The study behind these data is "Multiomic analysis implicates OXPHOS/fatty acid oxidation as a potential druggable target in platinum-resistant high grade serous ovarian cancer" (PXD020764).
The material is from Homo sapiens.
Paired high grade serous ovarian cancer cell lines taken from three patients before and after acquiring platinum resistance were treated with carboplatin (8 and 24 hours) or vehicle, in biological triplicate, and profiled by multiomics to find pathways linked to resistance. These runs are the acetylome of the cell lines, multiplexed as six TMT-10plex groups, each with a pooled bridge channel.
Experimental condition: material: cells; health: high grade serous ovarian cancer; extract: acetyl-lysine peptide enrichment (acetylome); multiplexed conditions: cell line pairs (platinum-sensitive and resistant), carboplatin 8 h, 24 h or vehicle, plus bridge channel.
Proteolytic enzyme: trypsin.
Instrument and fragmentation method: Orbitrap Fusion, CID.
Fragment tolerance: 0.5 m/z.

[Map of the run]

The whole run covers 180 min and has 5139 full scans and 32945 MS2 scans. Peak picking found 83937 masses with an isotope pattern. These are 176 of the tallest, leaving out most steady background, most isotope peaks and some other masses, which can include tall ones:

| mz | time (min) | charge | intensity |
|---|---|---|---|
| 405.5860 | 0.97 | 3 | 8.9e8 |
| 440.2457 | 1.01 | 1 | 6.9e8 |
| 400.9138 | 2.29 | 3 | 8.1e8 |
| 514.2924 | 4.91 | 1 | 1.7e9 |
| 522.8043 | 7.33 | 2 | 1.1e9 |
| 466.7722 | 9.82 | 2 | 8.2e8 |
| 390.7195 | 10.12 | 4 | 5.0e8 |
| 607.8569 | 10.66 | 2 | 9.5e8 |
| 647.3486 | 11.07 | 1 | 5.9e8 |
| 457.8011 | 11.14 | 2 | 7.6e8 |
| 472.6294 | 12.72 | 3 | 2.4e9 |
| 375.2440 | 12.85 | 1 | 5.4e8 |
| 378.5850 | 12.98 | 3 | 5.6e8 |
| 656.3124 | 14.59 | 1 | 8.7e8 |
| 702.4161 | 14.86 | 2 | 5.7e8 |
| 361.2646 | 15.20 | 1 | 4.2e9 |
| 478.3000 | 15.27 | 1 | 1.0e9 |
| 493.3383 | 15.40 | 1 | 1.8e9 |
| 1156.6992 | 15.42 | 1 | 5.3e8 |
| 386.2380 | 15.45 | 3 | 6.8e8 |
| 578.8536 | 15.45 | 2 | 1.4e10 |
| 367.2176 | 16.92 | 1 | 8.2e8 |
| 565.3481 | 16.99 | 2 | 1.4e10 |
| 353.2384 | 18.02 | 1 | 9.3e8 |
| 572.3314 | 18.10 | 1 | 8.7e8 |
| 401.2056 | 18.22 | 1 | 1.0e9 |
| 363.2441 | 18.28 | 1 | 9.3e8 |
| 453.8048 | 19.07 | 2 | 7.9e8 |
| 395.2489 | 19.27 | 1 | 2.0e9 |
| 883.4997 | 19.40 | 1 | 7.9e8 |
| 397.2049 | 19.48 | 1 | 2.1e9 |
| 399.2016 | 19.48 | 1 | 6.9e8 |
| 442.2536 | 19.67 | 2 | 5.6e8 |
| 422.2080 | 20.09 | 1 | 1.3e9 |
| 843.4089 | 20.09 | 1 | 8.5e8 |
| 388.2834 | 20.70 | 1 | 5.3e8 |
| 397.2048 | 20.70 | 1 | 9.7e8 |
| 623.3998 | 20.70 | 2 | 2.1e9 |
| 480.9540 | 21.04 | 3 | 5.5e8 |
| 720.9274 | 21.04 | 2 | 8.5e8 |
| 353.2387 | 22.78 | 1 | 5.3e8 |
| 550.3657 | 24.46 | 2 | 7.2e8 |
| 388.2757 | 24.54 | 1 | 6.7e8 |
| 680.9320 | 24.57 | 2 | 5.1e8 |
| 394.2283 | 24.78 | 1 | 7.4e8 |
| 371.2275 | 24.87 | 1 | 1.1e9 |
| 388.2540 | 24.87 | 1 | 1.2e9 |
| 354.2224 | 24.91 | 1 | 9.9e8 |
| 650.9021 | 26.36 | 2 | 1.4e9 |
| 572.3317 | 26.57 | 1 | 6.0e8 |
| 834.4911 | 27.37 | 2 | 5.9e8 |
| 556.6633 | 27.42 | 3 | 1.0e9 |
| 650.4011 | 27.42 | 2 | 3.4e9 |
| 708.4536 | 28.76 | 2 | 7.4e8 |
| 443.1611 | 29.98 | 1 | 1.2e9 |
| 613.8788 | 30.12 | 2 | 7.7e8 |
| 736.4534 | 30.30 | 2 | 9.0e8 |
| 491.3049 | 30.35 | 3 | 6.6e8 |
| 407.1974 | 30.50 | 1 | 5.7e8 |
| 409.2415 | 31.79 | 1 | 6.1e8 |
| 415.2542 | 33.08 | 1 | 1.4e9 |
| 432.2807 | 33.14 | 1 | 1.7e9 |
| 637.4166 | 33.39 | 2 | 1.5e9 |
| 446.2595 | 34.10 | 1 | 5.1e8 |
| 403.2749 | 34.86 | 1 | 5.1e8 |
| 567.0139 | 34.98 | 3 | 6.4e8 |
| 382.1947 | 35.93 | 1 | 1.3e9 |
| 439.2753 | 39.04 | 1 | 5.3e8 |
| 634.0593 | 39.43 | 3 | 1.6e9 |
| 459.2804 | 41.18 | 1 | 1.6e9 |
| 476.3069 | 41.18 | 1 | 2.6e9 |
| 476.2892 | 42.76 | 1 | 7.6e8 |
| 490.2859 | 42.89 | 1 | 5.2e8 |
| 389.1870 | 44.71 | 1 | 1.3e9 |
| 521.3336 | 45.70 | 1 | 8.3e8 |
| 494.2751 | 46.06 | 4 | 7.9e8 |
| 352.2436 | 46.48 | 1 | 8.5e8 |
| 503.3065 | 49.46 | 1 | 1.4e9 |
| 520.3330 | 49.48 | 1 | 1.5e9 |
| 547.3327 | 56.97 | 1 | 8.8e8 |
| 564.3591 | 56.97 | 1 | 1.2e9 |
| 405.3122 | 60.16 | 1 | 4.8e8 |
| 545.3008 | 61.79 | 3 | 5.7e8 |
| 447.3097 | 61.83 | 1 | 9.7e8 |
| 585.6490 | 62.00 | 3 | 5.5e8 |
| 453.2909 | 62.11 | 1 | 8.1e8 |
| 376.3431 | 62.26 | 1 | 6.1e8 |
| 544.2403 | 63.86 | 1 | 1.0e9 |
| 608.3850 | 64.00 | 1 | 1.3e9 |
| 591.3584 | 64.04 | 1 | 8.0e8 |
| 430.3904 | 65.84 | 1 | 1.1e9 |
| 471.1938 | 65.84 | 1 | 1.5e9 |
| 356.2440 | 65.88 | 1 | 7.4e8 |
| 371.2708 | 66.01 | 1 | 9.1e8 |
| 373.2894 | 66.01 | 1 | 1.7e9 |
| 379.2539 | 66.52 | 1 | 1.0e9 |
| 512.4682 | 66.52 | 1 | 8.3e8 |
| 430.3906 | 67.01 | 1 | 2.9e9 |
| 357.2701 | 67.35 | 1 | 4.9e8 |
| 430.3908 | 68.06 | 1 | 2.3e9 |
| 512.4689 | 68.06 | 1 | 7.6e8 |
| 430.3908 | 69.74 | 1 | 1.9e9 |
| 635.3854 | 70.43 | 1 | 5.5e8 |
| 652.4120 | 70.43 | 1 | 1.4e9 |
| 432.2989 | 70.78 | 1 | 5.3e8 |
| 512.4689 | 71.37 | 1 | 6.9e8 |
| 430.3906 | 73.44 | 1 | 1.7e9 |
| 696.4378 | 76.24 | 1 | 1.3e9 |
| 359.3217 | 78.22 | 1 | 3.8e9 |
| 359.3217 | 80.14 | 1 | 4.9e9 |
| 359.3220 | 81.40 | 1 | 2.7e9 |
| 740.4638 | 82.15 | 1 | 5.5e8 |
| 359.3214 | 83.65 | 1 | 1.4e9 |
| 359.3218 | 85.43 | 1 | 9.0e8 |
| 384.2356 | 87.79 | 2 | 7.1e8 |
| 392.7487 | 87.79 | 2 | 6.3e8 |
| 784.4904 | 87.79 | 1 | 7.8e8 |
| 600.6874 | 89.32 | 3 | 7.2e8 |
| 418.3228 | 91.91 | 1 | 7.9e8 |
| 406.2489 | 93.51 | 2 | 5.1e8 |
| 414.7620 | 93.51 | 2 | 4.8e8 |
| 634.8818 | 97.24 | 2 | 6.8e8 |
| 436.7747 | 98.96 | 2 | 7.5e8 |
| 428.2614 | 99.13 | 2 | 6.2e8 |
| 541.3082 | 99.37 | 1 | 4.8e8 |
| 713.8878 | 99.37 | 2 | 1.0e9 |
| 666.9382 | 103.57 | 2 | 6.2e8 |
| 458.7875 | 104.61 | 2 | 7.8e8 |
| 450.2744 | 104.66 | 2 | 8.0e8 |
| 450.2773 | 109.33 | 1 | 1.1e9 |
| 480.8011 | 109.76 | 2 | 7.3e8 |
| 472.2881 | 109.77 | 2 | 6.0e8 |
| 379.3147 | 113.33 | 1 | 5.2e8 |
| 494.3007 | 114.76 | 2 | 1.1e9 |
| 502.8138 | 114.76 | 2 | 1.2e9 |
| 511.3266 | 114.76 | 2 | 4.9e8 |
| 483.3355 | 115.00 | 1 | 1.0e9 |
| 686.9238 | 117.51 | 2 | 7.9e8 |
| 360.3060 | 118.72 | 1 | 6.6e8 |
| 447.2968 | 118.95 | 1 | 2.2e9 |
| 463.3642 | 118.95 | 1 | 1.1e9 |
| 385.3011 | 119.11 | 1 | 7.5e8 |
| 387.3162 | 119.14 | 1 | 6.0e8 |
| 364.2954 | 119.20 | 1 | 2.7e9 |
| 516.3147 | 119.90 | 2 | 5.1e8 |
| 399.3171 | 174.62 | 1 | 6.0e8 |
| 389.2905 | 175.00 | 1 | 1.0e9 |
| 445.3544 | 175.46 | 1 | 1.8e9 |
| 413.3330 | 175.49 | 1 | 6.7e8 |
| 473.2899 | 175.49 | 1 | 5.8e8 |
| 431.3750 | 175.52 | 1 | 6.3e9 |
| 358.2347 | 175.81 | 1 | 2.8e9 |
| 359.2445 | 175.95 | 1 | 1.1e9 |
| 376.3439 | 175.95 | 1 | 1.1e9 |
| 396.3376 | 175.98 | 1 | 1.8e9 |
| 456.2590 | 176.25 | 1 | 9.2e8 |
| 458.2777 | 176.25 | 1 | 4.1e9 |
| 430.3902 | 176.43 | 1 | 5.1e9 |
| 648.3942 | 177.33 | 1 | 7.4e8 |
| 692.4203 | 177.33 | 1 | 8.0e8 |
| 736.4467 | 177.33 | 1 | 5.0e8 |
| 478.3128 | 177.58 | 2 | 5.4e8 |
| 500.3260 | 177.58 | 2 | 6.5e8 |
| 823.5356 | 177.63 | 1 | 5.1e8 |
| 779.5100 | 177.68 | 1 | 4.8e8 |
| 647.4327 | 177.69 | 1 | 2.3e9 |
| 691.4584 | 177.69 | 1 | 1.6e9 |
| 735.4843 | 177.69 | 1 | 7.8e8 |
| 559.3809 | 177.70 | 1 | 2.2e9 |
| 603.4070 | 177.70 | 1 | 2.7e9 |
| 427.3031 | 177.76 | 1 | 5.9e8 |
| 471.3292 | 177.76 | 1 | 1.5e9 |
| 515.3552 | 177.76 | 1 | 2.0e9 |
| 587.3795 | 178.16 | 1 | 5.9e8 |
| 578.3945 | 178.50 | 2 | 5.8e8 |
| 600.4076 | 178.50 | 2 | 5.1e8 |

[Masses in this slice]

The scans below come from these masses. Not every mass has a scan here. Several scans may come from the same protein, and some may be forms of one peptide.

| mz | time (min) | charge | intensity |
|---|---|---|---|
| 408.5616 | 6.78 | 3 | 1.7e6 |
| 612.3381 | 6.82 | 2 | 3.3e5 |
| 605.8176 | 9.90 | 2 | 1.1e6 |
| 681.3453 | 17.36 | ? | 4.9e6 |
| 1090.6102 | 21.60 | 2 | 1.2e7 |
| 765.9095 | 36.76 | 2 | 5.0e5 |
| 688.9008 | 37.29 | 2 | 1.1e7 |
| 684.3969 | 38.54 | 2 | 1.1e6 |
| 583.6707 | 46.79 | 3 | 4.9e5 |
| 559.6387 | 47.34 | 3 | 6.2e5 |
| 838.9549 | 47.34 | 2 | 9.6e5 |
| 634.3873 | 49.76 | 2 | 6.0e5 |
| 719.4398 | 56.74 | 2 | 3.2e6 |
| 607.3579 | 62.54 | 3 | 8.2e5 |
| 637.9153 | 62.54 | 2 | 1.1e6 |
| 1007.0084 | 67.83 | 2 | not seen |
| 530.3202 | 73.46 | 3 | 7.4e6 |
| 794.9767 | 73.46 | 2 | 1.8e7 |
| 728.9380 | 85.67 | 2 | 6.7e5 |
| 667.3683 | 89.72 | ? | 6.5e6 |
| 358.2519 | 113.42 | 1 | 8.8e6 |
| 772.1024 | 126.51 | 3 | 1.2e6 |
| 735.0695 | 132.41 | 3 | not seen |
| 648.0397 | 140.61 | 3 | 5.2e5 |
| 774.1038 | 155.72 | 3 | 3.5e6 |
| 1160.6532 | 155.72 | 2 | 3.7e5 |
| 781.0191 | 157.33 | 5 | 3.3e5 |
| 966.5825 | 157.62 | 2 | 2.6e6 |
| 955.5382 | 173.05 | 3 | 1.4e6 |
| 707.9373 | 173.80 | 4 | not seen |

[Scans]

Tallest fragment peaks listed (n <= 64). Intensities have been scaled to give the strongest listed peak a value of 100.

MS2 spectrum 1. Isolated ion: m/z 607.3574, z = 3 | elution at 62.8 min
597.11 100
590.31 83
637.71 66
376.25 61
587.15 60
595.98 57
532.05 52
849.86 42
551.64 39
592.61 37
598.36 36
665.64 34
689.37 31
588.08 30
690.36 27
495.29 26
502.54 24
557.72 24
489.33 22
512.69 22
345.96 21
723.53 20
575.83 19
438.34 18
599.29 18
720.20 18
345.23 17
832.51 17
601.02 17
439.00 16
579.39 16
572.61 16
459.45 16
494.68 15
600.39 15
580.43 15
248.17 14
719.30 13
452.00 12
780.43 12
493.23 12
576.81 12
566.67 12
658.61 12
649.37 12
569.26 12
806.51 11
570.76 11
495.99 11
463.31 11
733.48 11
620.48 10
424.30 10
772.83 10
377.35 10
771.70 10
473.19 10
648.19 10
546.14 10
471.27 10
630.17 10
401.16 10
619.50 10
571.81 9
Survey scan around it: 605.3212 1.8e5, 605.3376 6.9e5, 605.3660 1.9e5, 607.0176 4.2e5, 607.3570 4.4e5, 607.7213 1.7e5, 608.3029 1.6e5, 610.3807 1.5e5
Matches: {"[+229.1629]-HGK[+42.0106]APILIATDVASR": 0.90}
Source protein: Probable ATP-dependent RNA helicase DDX5 (DDX5, P17844)
Fragment matches:
424.30  b2
438.34  b6(2+)
473.19  y9(2+)
551.64  b8(2+)
587.15  b9(2+)
637.71  b10(2+)
648.19  y6
665.64  b4
719.30  y7
832.51  y8

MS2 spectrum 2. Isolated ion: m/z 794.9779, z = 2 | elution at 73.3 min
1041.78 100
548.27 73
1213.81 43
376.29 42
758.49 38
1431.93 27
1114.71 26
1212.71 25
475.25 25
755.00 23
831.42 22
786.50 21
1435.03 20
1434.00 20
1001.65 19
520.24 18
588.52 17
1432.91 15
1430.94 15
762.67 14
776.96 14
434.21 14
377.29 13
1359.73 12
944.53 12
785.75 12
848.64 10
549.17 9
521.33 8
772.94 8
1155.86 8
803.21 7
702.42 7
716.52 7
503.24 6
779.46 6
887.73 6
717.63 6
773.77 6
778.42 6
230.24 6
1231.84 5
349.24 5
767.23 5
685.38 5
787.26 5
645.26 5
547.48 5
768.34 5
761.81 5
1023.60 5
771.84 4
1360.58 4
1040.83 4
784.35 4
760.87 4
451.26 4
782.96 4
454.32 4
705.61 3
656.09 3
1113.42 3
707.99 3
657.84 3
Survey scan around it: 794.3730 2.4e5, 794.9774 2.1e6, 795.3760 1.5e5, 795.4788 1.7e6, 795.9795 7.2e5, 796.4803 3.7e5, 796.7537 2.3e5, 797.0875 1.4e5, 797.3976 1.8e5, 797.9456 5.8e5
Matches: {"[+229.1629]-FGNPGEK[+42.0106]LVK[+229.1629]": 0.99}
Source protein: Probable ATP-dependent RNA helicase DDX5 (DDX5, P17844)
Fragment matches:
349.24  a1
376.29  y1
434.21  b2
475.25  y2
520.24  a3
548.27  b3
549.17  b3+i
588.52  y3
645.26  b4
685.38  b5-NH3
702.42  b5
758.49  y4
785.75  parent-H2O(2+)
831.42  b6
887.73  y5
944.53  y6
1001.65  b7
1023.60  y7-H2O
1041.78  y7
1114.71  b8
1155.86  y8
1212.71  y9
1213.81  b9

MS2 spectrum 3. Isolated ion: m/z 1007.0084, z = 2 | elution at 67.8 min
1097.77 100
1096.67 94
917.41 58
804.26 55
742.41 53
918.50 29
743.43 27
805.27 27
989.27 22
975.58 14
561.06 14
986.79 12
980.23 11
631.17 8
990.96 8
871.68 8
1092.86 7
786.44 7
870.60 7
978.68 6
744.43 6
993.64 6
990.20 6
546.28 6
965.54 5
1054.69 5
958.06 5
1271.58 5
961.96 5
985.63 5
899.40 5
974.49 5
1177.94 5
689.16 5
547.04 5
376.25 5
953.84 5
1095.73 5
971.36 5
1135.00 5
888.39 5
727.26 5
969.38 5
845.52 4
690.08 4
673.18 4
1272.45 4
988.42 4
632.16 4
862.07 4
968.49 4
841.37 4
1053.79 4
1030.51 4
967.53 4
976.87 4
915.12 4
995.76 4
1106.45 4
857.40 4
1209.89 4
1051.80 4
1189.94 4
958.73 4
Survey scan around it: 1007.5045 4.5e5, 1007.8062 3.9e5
Matches: {"[+42.0106]-MEEEQDLPEQPVK[+42.0106]K[+229.1629]": 0.95}
Source protein: Protein phosphatase EYA3 (EYA3, Q99504)
Fragment matches:
376.25  y1
546.28  y2
561.06  b4
689.16  b5
742.41  y4
743.43  y4+i
804.26  b6
805.27  b6+i
870.60  y5
899.40  b7-H2O
917.41  b7
918.50  b7+i
1096.67  y7
1271.58  b10
1272.45  b10+i

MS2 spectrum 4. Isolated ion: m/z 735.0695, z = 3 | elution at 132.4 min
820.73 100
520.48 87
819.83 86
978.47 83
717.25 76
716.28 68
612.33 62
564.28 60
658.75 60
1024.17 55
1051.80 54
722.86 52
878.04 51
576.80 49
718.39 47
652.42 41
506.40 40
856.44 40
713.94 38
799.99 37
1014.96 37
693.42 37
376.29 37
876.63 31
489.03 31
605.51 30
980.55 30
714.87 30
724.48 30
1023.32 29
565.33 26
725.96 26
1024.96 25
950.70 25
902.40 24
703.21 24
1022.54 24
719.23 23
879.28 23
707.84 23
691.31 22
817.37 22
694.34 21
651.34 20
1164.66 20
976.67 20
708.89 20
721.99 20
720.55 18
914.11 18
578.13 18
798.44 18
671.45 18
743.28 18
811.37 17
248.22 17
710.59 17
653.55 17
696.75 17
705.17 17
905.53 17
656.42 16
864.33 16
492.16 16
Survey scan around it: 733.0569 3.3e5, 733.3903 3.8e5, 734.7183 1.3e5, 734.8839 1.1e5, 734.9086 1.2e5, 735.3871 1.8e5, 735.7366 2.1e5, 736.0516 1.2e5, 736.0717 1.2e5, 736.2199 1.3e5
Matches: {"[+229.1629]-LSGGGDWHIAYVLLYGPR": 0.99}
Source protein: Ubiquitin carboxyl-terminal hydrolase 14 (USP14, P54578)
Fragment matches:
492.16  y4
520.48  b8(2+)
576.80  b9(2+)
605.51  y5
612.33  b10(2+)
651.34  y11(2+)
716.28  b6
743.28  b12(2+)
799.99  b13(2+)
817.37  y7
856.44  b14(2+)
902.40  b7
980.55  y8
1014.96  b17(2+)
1051.80  y9
1164.66  y10

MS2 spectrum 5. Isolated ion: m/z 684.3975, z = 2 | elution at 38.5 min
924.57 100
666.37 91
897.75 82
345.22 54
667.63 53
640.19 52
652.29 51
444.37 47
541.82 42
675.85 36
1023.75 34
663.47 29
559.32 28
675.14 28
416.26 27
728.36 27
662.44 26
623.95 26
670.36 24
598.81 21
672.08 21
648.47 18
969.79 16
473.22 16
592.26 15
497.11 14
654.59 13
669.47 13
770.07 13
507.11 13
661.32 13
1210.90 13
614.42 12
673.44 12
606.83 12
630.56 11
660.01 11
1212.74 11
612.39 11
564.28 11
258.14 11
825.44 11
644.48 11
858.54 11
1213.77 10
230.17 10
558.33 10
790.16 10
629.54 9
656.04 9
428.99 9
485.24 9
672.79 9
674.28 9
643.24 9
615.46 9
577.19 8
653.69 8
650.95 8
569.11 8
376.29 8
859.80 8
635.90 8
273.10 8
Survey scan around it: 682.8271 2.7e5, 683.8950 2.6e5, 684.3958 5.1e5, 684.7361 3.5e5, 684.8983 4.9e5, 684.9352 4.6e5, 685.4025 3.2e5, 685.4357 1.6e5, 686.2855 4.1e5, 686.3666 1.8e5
Matches: {"[+229.1629]-DVPVPTNAK[+42.0106]R": 0.95}
Source protein: Protein TASOR 2 (TASOR2, Q5VWN6)
Fragment matches:
345.22  y2 or b1
416.26  y3 or a2
444.37  b2
612.39  a4
640.19  b4
675.85  parent-H2O(2+)
728.36  y6
924.57  y8
1023.75  y9

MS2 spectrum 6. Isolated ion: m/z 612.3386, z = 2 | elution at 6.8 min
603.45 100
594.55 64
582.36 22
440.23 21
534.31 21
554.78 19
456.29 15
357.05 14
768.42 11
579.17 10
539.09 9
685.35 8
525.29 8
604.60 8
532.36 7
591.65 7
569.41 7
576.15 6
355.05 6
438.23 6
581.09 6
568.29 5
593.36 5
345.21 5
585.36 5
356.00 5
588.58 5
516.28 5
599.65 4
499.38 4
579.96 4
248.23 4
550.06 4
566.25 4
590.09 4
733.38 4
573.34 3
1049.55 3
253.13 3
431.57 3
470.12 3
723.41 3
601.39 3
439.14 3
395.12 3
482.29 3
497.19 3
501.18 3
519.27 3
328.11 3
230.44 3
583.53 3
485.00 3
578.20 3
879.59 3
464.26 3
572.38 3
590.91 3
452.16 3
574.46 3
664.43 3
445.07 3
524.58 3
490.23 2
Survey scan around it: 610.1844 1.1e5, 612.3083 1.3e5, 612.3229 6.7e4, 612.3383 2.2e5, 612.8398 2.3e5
Matches: {"[+229.1629]-DRYSAGK[+42.0106]R": 0.90}
Source protein: Probable ATP-dependent RNA helicase DDX5 (DDX5, P17844)
Fragment matches:
440.23  y7(2+) or b6(2+)
456.29  y4-NH3
501.18  b2
603.45  parent-H2O(2+)
664.43  b3
733.38  b4-H2O
1049.55  b7

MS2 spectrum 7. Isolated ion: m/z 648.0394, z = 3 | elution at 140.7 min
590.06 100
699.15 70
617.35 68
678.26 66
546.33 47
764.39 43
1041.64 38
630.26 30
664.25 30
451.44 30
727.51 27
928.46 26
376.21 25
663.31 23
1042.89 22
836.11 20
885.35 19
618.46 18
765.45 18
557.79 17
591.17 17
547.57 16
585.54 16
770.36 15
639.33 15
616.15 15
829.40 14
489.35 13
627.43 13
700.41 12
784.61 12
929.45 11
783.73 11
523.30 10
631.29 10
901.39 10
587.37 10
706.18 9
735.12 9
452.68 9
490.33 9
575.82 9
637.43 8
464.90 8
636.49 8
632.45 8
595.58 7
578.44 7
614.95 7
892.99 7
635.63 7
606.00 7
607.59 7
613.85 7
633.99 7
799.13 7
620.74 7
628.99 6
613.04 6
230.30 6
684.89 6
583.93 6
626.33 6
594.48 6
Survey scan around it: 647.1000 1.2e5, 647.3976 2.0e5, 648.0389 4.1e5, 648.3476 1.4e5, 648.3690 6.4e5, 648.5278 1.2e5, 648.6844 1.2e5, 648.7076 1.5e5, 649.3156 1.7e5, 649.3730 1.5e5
Matches: {"[+229.1629]-YSFMAVIHFAGLK[+229.1629]": 0.99}
Source protein: UDP-glucose 4-epimerase (GALE, Q14376)
Fragment matches:
376.21  y1
451.44  y6(2+)
464.90  b6(2+)
489.35  y2
546.33  y3
557.79  y8(2+)
590.06  b8(2+)
617.35  y4
618.46  y4+i
627.43  b3
663.31  b9(2+)
699.15  b10(2+)
727.51  b11(2+)
764.39  y5
765.45  y5+i
783.73  b12(2+)
829.40  b5
901.39  y6
928.46  b6
929.45  b6+i
1041.64  b7

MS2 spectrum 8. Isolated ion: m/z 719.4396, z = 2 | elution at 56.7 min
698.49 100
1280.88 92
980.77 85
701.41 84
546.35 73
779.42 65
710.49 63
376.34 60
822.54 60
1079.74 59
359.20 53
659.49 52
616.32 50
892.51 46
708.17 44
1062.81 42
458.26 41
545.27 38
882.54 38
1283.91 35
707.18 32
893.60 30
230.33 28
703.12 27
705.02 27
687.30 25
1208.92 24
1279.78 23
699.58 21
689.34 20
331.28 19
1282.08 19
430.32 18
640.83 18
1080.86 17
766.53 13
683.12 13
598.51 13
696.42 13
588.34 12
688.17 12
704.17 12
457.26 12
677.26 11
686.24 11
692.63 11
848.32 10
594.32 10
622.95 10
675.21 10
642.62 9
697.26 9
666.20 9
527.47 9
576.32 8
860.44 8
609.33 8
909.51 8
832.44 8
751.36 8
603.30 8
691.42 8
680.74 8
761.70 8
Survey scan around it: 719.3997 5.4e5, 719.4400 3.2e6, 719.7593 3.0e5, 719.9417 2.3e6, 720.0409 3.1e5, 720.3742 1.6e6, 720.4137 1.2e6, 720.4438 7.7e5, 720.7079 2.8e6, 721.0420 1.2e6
Matches: {"[+229.1629]-EVSAYIK[+42.0106]K[+229.1629]": 0.99}
Source protein: Elongation factor 1-alpha 2 (EEF1A2, Q05639)
Fragment matches:
331.28  a1
359.20  b1
376.34  y1
430.32  a2
458.26  b2
545.27  b3
546.35  y2
588.34  a4
616.32  b4
659.49  y3
710.49  parent-H2O(2+)
779.42  b5
822.54  y4
892.51  b6
893.60  y5
980.77  y6
1079.74  y7
1080.86  y7+i

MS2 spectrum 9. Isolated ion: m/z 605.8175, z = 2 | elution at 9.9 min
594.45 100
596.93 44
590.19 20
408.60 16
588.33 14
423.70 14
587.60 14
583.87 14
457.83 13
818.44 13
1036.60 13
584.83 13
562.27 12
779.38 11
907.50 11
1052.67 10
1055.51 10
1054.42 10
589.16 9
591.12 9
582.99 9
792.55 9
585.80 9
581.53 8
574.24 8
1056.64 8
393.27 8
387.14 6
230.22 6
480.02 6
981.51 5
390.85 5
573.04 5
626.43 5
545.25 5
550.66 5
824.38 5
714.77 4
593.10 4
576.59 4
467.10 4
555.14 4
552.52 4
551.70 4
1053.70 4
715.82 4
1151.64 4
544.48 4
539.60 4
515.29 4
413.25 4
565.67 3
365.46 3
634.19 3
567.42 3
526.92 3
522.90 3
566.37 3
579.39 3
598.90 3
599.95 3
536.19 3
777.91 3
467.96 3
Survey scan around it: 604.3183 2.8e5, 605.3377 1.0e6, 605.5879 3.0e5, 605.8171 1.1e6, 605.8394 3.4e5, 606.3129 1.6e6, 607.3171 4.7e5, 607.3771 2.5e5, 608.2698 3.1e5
Matches: {"[+229.1629]-YSEK[+42.0106]QER": 0.65}
Source protein: Calponin-2 (CNN2, Q99439), if the peptide is right
Fragment matches:
393.27  b1
596.93  parent-H2O(2+)
779.38  b4
818.44  y6
907.50  b5
1036.60  b6

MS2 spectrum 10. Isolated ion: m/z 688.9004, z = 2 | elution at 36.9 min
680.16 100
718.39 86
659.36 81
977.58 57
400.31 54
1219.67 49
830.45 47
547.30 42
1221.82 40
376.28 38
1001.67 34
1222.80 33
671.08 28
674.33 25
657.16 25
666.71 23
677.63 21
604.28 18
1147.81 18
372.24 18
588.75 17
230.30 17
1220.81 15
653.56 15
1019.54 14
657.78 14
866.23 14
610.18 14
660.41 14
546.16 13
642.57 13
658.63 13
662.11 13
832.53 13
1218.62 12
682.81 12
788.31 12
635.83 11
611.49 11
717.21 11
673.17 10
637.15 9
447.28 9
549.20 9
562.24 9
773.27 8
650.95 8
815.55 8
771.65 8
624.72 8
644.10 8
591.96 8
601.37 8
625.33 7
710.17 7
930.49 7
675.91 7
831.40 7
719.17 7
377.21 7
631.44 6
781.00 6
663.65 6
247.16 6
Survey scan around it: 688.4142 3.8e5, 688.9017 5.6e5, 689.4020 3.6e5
Matches: {"[+229.1629]-K[+42.0106]FGNPGEK[+229.1629]": 0.99}
Source protein: Probable ATP-dependent RNA helicase DDX5 (DDX5, P17844)
Fragment matches:
372.24  a1
376.28  y1
377.21  y1+i
400.31  b1
547.30  b2
562.24  y3
604.28  b3
659.36  y4
660.41  y4+i
680.16  parent-H2O(2+)
718.39  b4
815.55  b5
830.45  y6
831.40  y6+i
977.58  y7
1001.67  b7

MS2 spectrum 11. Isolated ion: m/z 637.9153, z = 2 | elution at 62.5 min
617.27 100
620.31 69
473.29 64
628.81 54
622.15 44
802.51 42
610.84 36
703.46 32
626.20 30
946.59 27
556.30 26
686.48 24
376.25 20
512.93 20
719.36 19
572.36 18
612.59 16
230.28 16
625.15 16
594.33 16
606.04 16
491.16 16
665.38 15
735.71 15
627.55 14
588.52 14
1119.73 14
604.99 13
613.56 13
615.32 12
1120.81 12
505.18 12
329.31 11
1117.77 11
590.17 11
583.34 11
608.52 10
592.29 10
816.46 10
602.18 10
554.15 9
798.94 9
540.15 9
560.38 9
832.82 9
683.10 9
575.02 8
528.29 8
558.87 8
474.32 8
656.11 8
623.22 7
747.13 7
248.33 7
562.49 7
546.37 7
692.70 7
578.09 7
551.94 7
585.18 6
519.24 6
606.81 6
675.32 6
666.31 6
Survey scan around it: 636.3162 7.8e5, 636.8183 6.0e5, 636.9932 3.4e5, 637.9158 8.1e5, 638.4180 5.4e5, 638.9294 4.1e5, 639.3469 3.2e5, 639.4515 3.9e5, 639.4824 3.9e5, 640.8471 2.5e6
Matches: {"[+229.1629]-VGK[+42.0106]FVPK[+229.1629]": 0.99}
Source protein: Protein FAM83H (FAM83H, Q6ZRV2)
Fragment matches:
329.31  b1
376.25  y1
473.29  y2
474.32  y2+i
528.29  a3
556.30  b3
572.36  y3
628.81  parent-H2O(2+)
675.32  a4
703.46  b4
719.36  y4
802.51  b5
946.59  y6

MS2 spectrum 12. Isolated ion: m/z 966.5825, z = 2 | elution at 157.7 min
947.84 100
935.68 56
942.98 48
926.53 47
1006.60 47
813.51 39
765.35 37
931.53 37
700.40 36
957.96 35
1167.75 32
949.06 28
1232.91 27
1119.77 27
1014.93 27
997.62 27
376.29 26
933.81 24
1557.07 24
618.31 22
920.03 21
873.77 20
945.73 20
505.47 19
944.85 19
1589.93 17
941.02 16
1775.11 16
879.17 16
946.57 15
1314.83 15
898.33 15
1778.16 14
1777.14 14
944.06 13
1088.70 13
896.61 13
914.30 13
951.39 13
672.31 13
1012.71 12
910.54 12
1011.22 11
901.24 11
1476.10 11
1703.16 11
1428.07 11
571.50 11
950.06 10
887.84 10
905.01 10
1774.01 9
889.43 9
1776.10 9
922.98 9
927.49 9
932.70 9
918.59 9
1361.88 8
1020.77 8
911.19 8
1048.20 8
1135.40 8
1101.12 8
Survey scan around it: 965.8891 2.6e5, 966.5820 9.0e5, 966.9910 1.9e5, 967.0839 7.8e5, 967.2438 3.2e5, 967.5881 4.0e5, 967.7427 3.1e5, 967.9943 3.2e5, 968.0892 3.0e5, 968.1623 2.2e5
Matches: {"[+229.1629]-LNNELLAK[+42.0106]FLEK[+229.1629]": 0.99}
Source protein: Alpha-1-antiproteinase (SERPINA1, P34955, Bos taurus), a common contaminant
Fragment matches:
376.29  y1
505.47  y2
571.50  b3
618.31  y3
700.40  b4
765.35  y4
813.51  b5
918.59  y5-NH3
926.53  b6
927.49  b6+i
935.68  y5
957.96  parent-H2O(2+)
997.62  b7
1006.60  y6
1119.77  y7
1167.75  b8
1232.91  y8
1314.83  b9
1361.88  y9
1557.07  b11
1589.93  y11

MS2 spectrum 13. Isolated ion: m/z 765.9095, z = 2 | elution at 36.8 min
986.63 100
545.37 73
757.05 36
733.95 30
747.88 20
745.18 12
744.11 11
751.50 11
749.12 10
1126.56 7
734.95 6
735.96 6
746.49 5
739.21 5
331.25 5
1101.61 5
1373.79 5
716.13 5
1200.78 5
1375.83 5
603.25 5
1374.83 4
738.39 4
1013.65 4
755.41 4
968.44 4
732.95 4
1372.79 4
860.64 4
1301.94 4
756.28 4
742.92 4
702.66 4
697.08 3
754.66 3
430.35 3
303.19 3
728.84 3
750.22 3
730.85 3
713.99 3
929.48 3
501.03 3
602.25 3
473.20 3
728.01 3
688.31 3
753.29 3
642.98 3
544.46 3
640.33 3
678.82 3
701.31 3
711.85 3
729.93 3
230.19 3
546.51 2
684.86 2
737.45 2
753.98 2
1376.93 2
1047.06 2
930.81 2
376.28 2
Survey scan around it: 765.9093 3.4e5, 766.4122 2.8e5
Matches: not identified

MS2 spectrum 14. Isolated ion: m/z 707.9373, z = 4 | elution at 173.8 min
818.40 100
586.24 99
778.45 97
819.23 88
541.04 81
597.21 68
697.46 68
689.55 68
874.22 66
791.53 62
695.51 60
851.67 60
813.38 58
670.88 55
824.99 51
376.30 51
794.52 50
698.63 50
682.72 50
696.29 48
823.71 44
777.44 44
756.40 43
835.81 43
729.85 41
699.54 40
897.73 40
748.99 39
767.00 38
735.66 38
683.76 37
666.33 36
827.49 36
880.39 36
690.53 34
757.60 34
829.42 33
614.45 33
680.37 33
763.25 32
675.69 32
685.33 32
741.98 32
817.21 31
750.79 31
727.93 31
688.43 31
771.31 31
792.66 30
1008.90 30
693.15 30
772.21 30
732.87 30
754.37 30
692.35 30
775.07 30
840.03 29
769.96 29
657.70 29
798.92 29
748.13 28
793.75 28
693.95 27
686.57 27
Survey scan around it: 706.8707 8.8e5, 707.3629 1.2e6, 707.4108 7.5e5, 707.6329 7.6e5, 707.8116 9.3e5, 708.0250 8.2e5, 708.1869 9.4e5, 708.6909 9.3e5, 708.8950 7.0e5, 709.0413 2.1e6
Matches: {"[+229.1629]-TTGPVGAPGLLPLDQLSLIK[+42.0106]PIK[+229.1629]": 0.90}
Source protein: Transcriptional-regulating factor 1 (TRERF1, Q96PN7)
Fragment matches:
376.30  y1
586.24  b4 or y3
597.21  b11(2+)
685.33  b5
756.40  y4
769.96  y11(2+)
813.38  b7
818.40  y12(2+)
880.39  b16(2+)
1008.90  y16(2+)

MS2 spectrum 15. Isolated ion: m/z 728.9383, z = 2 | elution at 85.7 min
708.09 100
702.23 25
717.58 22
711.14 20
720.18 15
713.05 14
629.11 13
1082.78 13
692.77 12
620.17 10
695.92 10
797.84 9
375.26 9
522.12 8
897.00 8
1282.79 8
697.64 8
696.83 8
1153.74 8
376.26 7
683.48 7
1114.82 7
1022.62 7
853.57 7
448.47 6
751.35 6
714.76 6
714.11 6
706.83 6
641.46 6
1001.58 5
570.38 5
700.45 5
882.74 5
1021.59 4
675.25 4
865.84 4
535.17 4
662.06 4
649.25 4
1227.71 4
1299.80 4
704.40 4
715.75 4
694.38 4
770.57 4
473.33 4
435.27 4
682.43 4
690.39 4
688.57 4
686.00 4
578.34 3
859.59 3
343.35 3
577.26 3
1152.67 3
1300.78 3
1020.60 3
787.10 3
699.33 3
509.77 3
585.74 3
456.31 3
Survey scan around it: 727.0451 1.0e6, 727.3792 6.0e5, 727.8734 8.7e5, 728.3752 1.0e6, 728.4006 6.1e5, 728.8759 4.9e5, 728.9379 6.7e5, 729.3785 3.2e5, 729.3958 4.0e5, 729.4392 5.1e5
Matches: {"[+229.1629]-LLNLK[+42.0106]NDSLR": 0.99}
Source protein: Translin (TSN, Q15631)
Fragment matches:
343.35  b1
375.26  y3
456.31  b2
473.33  y4-NH3
570.38  b3
683.48  b4
720.18  parent-H2O(2+)
853.57  b5
1001.58  y8
1082.78  b7
1152.67  b8-NH3
1282.79  b9

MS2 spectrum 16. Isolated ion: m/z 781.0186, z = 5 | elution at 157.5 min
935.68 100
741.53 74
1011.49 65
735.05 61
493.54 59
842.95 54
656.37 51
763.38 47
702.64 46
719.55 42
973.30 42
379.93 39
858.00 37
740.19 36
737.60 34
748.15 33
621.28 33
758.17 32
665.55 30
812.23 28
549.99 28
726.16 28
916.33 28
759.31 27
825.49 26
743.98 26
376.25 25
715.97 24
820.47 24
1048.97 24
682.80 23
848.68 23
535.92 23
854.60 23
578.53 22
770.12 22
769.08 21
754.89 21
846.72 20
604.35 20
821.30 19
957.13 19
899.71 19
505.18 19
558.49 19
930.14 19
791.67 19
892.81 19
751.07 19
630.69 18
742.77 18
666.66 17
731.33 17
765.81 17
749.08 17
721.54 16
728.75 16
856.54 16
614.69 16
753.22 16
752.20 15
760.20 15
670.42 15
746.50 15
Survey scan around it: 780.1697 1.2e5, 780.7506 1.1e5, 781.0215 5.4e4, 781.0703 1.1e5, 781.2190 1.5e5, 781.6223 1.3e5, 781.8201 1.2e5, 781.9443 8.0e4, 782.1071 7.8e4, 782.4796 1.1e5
Matches: {"[+229.1629]-DYIHINIGALELSANHNILQIVDVC[+57.0215]HDVEK[+229.1629]": 0.99}
Source protein: Probable ATP-dependent RNA helicase DDX5 (DDX5, P17844)
Fragment matches:
376.25  y1
379.93  b4(2+)
493.54  b6(2+)
505.18  y2
549.99  b7(2+)
558.49  y7(2+)
578.53  b8(2+)
604.35  y3
621.28  b3
665.55  y9(2+)
670.42  b10(2+)
702.64  b17(3+)
719.55  y4
735.05  b11(2+)
740.19  b18(3+)
758.17  b4
791.67  b12(2+)
856.54  y5

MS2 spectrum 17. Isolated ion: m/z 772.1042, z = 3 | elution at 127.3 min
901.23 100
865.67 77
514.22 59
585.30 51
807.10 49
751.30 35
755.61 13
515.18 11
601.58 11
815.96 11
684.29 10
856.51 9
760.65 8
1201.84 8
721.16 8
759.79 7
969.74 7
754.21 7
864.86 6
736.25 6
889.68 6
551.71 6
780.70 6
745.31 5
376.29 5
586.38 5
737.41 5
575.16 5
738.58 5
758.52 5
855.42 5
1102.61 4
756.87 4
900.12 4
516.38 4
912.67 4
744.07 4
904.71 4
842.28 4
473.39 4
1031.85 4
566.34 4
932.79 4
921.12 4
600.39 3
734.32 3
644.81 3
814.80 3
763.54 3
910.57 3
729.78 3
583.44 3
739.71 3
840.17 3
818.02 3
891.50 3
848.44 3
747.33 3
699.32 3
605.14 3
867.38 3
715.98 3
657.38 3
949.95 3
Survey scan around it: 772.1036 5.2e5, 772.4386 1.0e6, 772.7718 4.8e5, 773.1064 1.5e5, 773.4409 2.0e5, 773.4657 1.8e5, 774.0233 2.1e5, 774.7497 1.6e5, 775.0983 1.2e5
Matches: {"[+229.1629]-DFLAGGVAAAVSK[+42.0106]TAVAPIER": 0.99}
Source protein: ADP/ATP translocase 1 (SLC25A4, P12235)
Fragment matches:
514.22  y4
515.18  y4+i
585.30  y5
586.38  y5+i
601.58  b11(2+)
684.29  y6
755.61  y7
807.10  b15-H2O(2+)
815.96  b15(2+)
856.51  y8
865.67  b16(2+)
901.23  b17(2+)
1102.61  b10
1201.84  b11

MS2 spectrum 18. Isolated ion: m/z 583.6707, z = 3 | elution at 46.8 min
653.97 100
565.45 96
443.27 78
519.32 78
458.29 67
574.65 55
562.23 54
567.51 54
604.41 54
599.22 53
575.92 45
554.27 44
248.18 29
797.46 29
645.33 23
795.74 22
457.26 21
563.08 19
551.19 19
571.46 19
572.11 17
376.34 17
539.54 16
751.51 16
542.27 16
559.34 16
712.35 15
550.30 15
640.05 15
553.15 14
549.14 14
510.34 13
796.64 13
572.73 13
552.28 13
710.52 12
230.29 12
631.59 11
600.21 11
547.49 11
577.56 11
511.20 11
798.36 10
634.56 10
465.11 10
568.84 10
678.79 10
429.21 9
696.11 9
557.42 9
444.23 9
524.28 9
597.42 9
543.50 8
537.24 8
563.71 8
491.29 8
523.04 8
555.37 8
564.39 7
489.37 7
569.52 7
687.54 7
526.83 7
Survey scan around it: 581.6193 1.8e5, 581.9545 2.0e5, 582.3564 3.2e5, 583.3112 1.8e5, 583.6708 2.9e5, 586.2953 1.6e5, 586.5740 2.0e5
Matches: {"[+229.1629]-AQPAVNGK[+42.0106]LGVPNGR": 0.99}
Source protein: RNA polymerase II elongation factor ELL (ELL, P55199)
Fragment matches:
429.21  b2
443.27  y4
444.23  y4+i
519.32  b8(2+)
524.28  y5-H2O
542.27  y5
575.92  b9(2+)
597.42  b4
599.22  y6
600.21  y6+i
604.41  b10(2+)
653.97  b11(2+)
712.35  y7

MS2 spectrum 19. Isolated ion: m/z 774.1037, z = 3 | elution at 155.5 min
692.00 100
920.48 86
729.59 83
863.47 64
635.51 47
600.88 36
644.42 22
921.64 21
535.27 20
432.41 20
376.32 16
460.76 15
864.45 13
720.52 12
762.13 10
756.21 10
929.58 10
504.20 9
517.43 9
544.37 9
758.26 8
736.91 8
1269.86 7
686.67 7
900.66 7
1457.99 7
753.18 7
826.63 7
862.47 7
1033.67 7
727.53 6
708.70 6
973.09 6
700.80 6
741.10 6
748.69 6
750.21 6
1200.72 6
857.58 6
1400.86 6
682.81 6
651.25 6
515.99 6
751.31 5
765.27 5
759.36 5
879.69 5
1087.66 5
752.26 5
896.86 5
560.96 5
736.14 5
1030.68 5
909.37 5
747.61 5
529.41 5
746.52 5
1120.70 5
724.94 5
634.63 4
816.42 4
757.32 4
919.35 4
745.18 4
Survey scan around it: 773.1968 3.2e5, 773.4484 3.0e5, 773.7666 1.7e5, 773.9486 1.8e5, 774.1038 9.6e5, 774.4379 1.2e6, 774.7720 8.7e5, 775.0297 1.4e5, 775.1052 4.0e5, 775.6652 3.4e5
Matches: {"[+229.1629]-TWIEGLTGLSIGPDFQK[+229.1629]": 0.99}
Source protein: Calponin-2 (CNN2, Q99439)
Fragment matches:
376.32  y1
432.41  y5(2+)
460.76  y6(2+)
504.20  y2
517.43  y7(2+) or b2
535.27  b8-H2O(2+)
544.37  b8(2+)
560.96  y8(2+)
600.88  b9(2+)
635.51  b10-H2O(2+)
644.42  b10(2+)
692.00  b11-H2O(2+)
720.52  b12-H2O(2+)
729.59  b12(2+)
753.18  y12(2+)
816.42  b5
863.47  y5
864.45  y5+i
920.48  y6
921.64  y6+i
929.58  b6
973.09  b16(2+)
1030.68  b7
1033.67  y7
1087.66  b8
1120.70  y8
1200.72  b9
1400.86  b11

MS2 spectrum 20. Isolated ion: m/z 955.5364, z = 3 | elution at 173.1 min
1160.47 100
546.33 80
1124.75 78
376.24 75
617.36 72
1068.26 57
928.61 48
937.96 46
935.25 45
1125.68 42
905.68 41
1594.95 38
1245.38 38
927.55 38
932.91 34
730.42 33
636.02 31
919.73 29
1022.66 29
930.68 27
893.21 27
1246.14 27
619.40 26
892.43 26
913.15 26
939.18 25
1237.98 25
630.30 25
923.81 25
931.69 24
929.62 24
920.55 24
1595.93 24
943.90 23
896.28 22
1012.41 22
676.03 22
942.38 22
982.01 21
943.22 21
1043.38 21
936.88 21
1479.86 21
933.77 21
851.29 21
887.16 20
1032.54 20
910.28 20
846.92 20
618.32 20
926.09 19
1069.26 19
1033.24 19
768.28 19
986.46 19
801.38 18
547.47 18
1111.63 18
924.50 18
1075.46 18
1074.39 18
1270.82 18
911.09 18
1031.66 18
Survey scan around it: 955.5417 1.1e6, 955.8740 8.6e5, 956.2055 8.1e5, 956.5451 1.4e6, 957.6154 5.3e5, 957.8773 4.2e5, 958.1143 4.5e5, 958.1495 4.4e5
Matches: {"[+229.1629]-WVDPNSPVLLEDPVLC[+57.0215]ALAK[+42.0106]K[+229.1629]": 0.99}
Source protein: Aldo-keto reductase family 1 member C1 (AKR1C1, Q04828) (or a close relative)
Fragment matches:
376.24  y1
546.33  y2
547.47  y2+i
617.36  y3
618.32  y3+i
630.30  b3
636.02  y9(2+)
676.03  b10(2+)
730.42  y4
801.38  y5
846.92  b13(2+)
887.16  b14-H2O(2+)
896.28  b14(2+)
1012.41  y16(2+)
1032.54  b16(2+)
1068.26  b17(2+)
1124.75  b18(2+)
1160.47  b19(2+)
1245.38  b20(2+)
1270.82  y9
1479.86  b11

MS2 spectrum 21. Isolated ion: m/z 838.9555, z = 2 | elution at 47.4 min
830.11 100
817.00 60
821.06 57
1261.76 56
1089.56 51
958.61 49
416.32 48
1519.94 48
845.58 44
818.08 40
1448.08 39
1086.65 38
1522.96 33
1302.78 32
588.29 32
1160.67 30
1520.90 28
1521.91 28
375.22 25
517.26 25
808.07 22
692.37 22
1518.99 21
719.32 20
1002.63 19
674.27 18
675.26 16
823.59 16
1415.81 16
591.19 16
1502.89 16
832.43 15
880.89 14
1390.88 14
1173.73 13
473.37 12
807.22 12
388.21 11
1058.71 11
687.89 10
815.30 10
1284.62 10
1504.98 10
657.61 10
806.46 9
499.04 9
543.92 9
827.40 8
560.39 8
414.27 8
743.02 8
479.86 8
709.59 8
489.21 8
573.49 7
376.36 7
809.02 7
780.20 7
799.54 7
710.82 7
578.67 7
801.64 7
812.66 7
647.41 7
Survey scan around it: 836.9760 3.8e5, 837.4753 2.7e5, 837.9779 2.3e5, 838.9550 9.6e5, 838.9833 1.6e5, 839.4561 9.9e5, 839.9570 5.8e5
Matches: {"[+229.1629]-GETASK[+42.0106]LQSEISR": 0.99}
Source protein: Protein TASOR 2 (TASOR2, Q5VWN6)
Fragment matches:
375.22  y3
376.36  y3+i
388.21  a2
416.32  b2
479.86  b7(2+)
489.21  a3
517.26  b3
543.92  b8(2+)
560.39  a4
573.49  y5-H2O
588.29  b4
591.19  y5
647.41  a5
719.32  y6
827.40  b6-H2O
830.11  parent-H2O(2+)
832.43  y7
845.58  b6
958.61  b7
1002.63  y8
1086.65  b8
1089.56  y9
1160.67  y10
1173.73  b9
1261.76  y11
1284.62  b10-H2O
1302.78  b10
1390.88  y12
1415.81  b11
1502.89  b12

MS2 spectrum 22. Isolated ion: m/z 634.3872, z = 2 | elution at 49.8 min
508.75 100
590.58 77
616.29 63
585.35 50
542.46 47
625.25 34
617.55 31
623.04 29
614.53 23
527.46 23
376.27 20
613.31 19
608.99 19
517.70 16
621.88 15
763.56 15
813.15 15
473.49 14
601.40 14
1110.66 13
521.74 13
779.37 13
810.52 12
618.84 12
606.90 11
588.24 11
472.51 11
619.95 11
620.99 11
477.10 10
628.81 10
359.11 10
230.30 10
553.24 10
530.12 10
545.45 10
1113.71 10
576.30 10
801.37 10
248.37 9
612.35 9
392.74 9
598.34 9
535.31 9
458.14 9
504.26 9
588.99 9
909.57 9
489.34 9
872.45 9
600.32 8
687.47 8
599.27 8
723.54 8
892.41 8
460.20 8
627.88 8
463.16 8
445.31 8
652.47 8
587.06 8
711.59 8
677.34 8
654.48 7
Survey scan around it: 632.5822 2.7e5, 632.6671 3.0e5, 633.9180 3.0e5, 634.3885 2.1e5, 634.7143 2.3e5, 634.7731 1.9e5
Against scan 8, the neutral mass is about 170.10 Da lighter. The peaks in common include scan 8's b1, b2, b3, b4, b5, b6 and y1. Moved by the same mass: that scan's y3 to 489.34 (y2 here), y4 to 652.47 (y3 here), y5 to 723.54 (y4 here), y6 to 810.52 (y5 here), y7 to 909.57 (y6 here).
Matches: {"[+229.1629]-EVSAYIK[+229.1629]": 0.99}
Source protein: Elongation factor 1-alpha 2 (EEF1A2, Q05639)
Fragment matches:
359.11  b1
376.27  y1
458.14  b2
489.34  y2
545.45  b3
598.34  b4-H2O
616.29  b4
625.25  parent-H2O(2+)
652.47  y3
723.54  y4
779.37  b5
810.52  y5
892.41  b6
909.57  y6

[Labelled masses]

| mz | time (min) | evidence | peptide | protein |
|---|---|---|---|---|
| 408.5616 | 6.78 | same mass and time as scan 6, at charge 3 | [+229.1629]-DRYSAGK[+42.0106]R | DDX5 |
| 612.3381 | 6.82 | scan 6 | [+229.1629]-DRYSAGK[+42.0106]R | DDX5 |
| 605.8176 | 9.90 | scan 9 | [+229.1629]-YSEK[+42.0106]QER (uncertain) | CNN2, if the peptide is right |
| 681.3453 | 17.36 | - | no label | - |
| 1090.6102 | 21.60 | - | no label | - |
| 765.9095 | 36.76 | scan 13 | no label | - |
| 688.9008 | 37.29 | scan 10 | [+229.1629]-K[+42.0106]FGNPGEK[+229.1629] | DDX5 |
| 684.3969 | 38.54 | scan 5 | [+229.1629]-DVPVPTNAK[+42.0106]R | TASOR2 |
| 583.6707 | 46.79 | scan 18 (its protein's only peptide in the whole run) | [+229.1629]-AQPAVNGK[+42.0106]LGVPNGR | ELL (rests on one peptide) |
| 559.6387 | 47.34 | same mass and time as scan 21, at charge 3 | [+229.1629]-GETASK[+42.0106]LQSEISR | TASOR2 |
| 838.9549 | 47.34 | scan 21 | [+229.1629]-GETASK[+42.0106]LQSEISR | TASOR2 |
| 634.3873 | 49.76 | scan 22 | [+229.1629]-EVSAYIK[+229.1629] | EEF1A2 |
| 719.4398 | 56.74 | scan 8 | [+229.1629]-EVSAYIK[+42.0106]K[+229.1629] | EEF1A2 |
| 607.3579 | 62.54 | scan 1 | [+229.1629]-HGK[+42.0106]APILIATDVASR | DDX5 |
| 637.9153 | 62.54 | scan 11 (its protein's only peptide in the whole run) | [+229.1629]-VGK[+42.0106]FVPK[+229.1629] | FAM83H (rests on one peptide) |
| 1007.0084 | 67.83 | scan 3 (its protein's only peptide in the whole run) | [+42.0106]-MEEEQDLPEQPVK[+42.0106]K[+229.1629] | EYA3 (rests on one peptide) |
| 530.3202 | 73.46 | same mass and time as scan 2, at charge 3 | [+229.1629]-FGNPGEK[+42.0106]LVK[+229.1629] | DDX5 |
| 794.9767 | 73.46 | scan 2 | [+229.1629]-FGNPGEK[+42.0106]LVK[+229.1629] | DDX5 |
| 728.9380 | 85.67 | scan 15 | [+229.1629]-LLNLK[+42.0106]NDSLR | TSN |
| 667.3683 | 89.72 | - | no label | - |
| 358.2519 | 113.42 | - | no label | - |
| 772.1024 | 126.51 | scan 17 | [+229.1629]-DFLAGGVAAAVSK[+42.0106]TAVAPIER | SLC25A4 |
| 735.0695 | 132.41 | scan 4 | [+229.1629]-LSGGGDWHIAYVLLYGPR | USP14 |
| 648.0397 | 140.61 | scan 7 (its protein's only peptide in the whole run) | [+229.1629]-YSFMAVIHFAGLK[+229.1629] | GALE (rests on one peptide) |
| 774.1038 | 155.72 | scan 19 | [+229.1629]-TWIEGLTGLSIGPDFQK[+229.1629] | CNN2 |
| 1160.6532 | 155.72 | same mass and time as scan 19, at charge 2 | [+229.1629]-TWIEGLTGLSIGPDFQK[+229.1629] | CNN2 |
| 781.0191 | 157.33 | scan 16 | [+229.1629]-DYIHINIGALELSANHNILQIVDVC[+57.0215]HDVEK[+229.1629] | DDX5 |
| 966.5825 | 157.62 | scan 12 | [+229.1629]-LNNELLAK[+42.0106]FLEK[+229.1629] | SERPINA1 of Bos taurus, a contaminant |
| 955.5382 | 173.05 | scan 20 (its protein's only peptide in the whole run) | [+229.1629]-WVDPNSPVLLEDPVLC[+57.0215]ALAK[+42.0106]K[+229.1629] | AKR1C1 (or a close relative) (rests on one peptide) |
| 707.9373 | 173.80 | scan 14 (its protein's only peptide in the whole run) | [+229.1629]-TTGPVGAPGLLPLDQLSLIK[+42.0106]PIK[+229.1629] | TRERF1 (rests on one peptide) |

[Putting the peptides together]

- Scans 1, 2, 6, 10 and 16: 5 peptides of Probable ATP-dependent RNA helicase DDX5 (DDX5, P17844). These scans cover residues 33-43, 296-325, 389-403 and 495-502 of its 614 residues.
- Scans 5 and 21: 2 peptides of Protein TASOR 2 (TASOR2, Q5VWN6). These scans cover residues 428-437 and 485-497 of its 2430 residues.
- Scans 8 and 22: 2 peptides of Elongation factor 1-alpha 2 (EEF1A2, Q05639). These scans cover residues 173-180 of its 463 residues.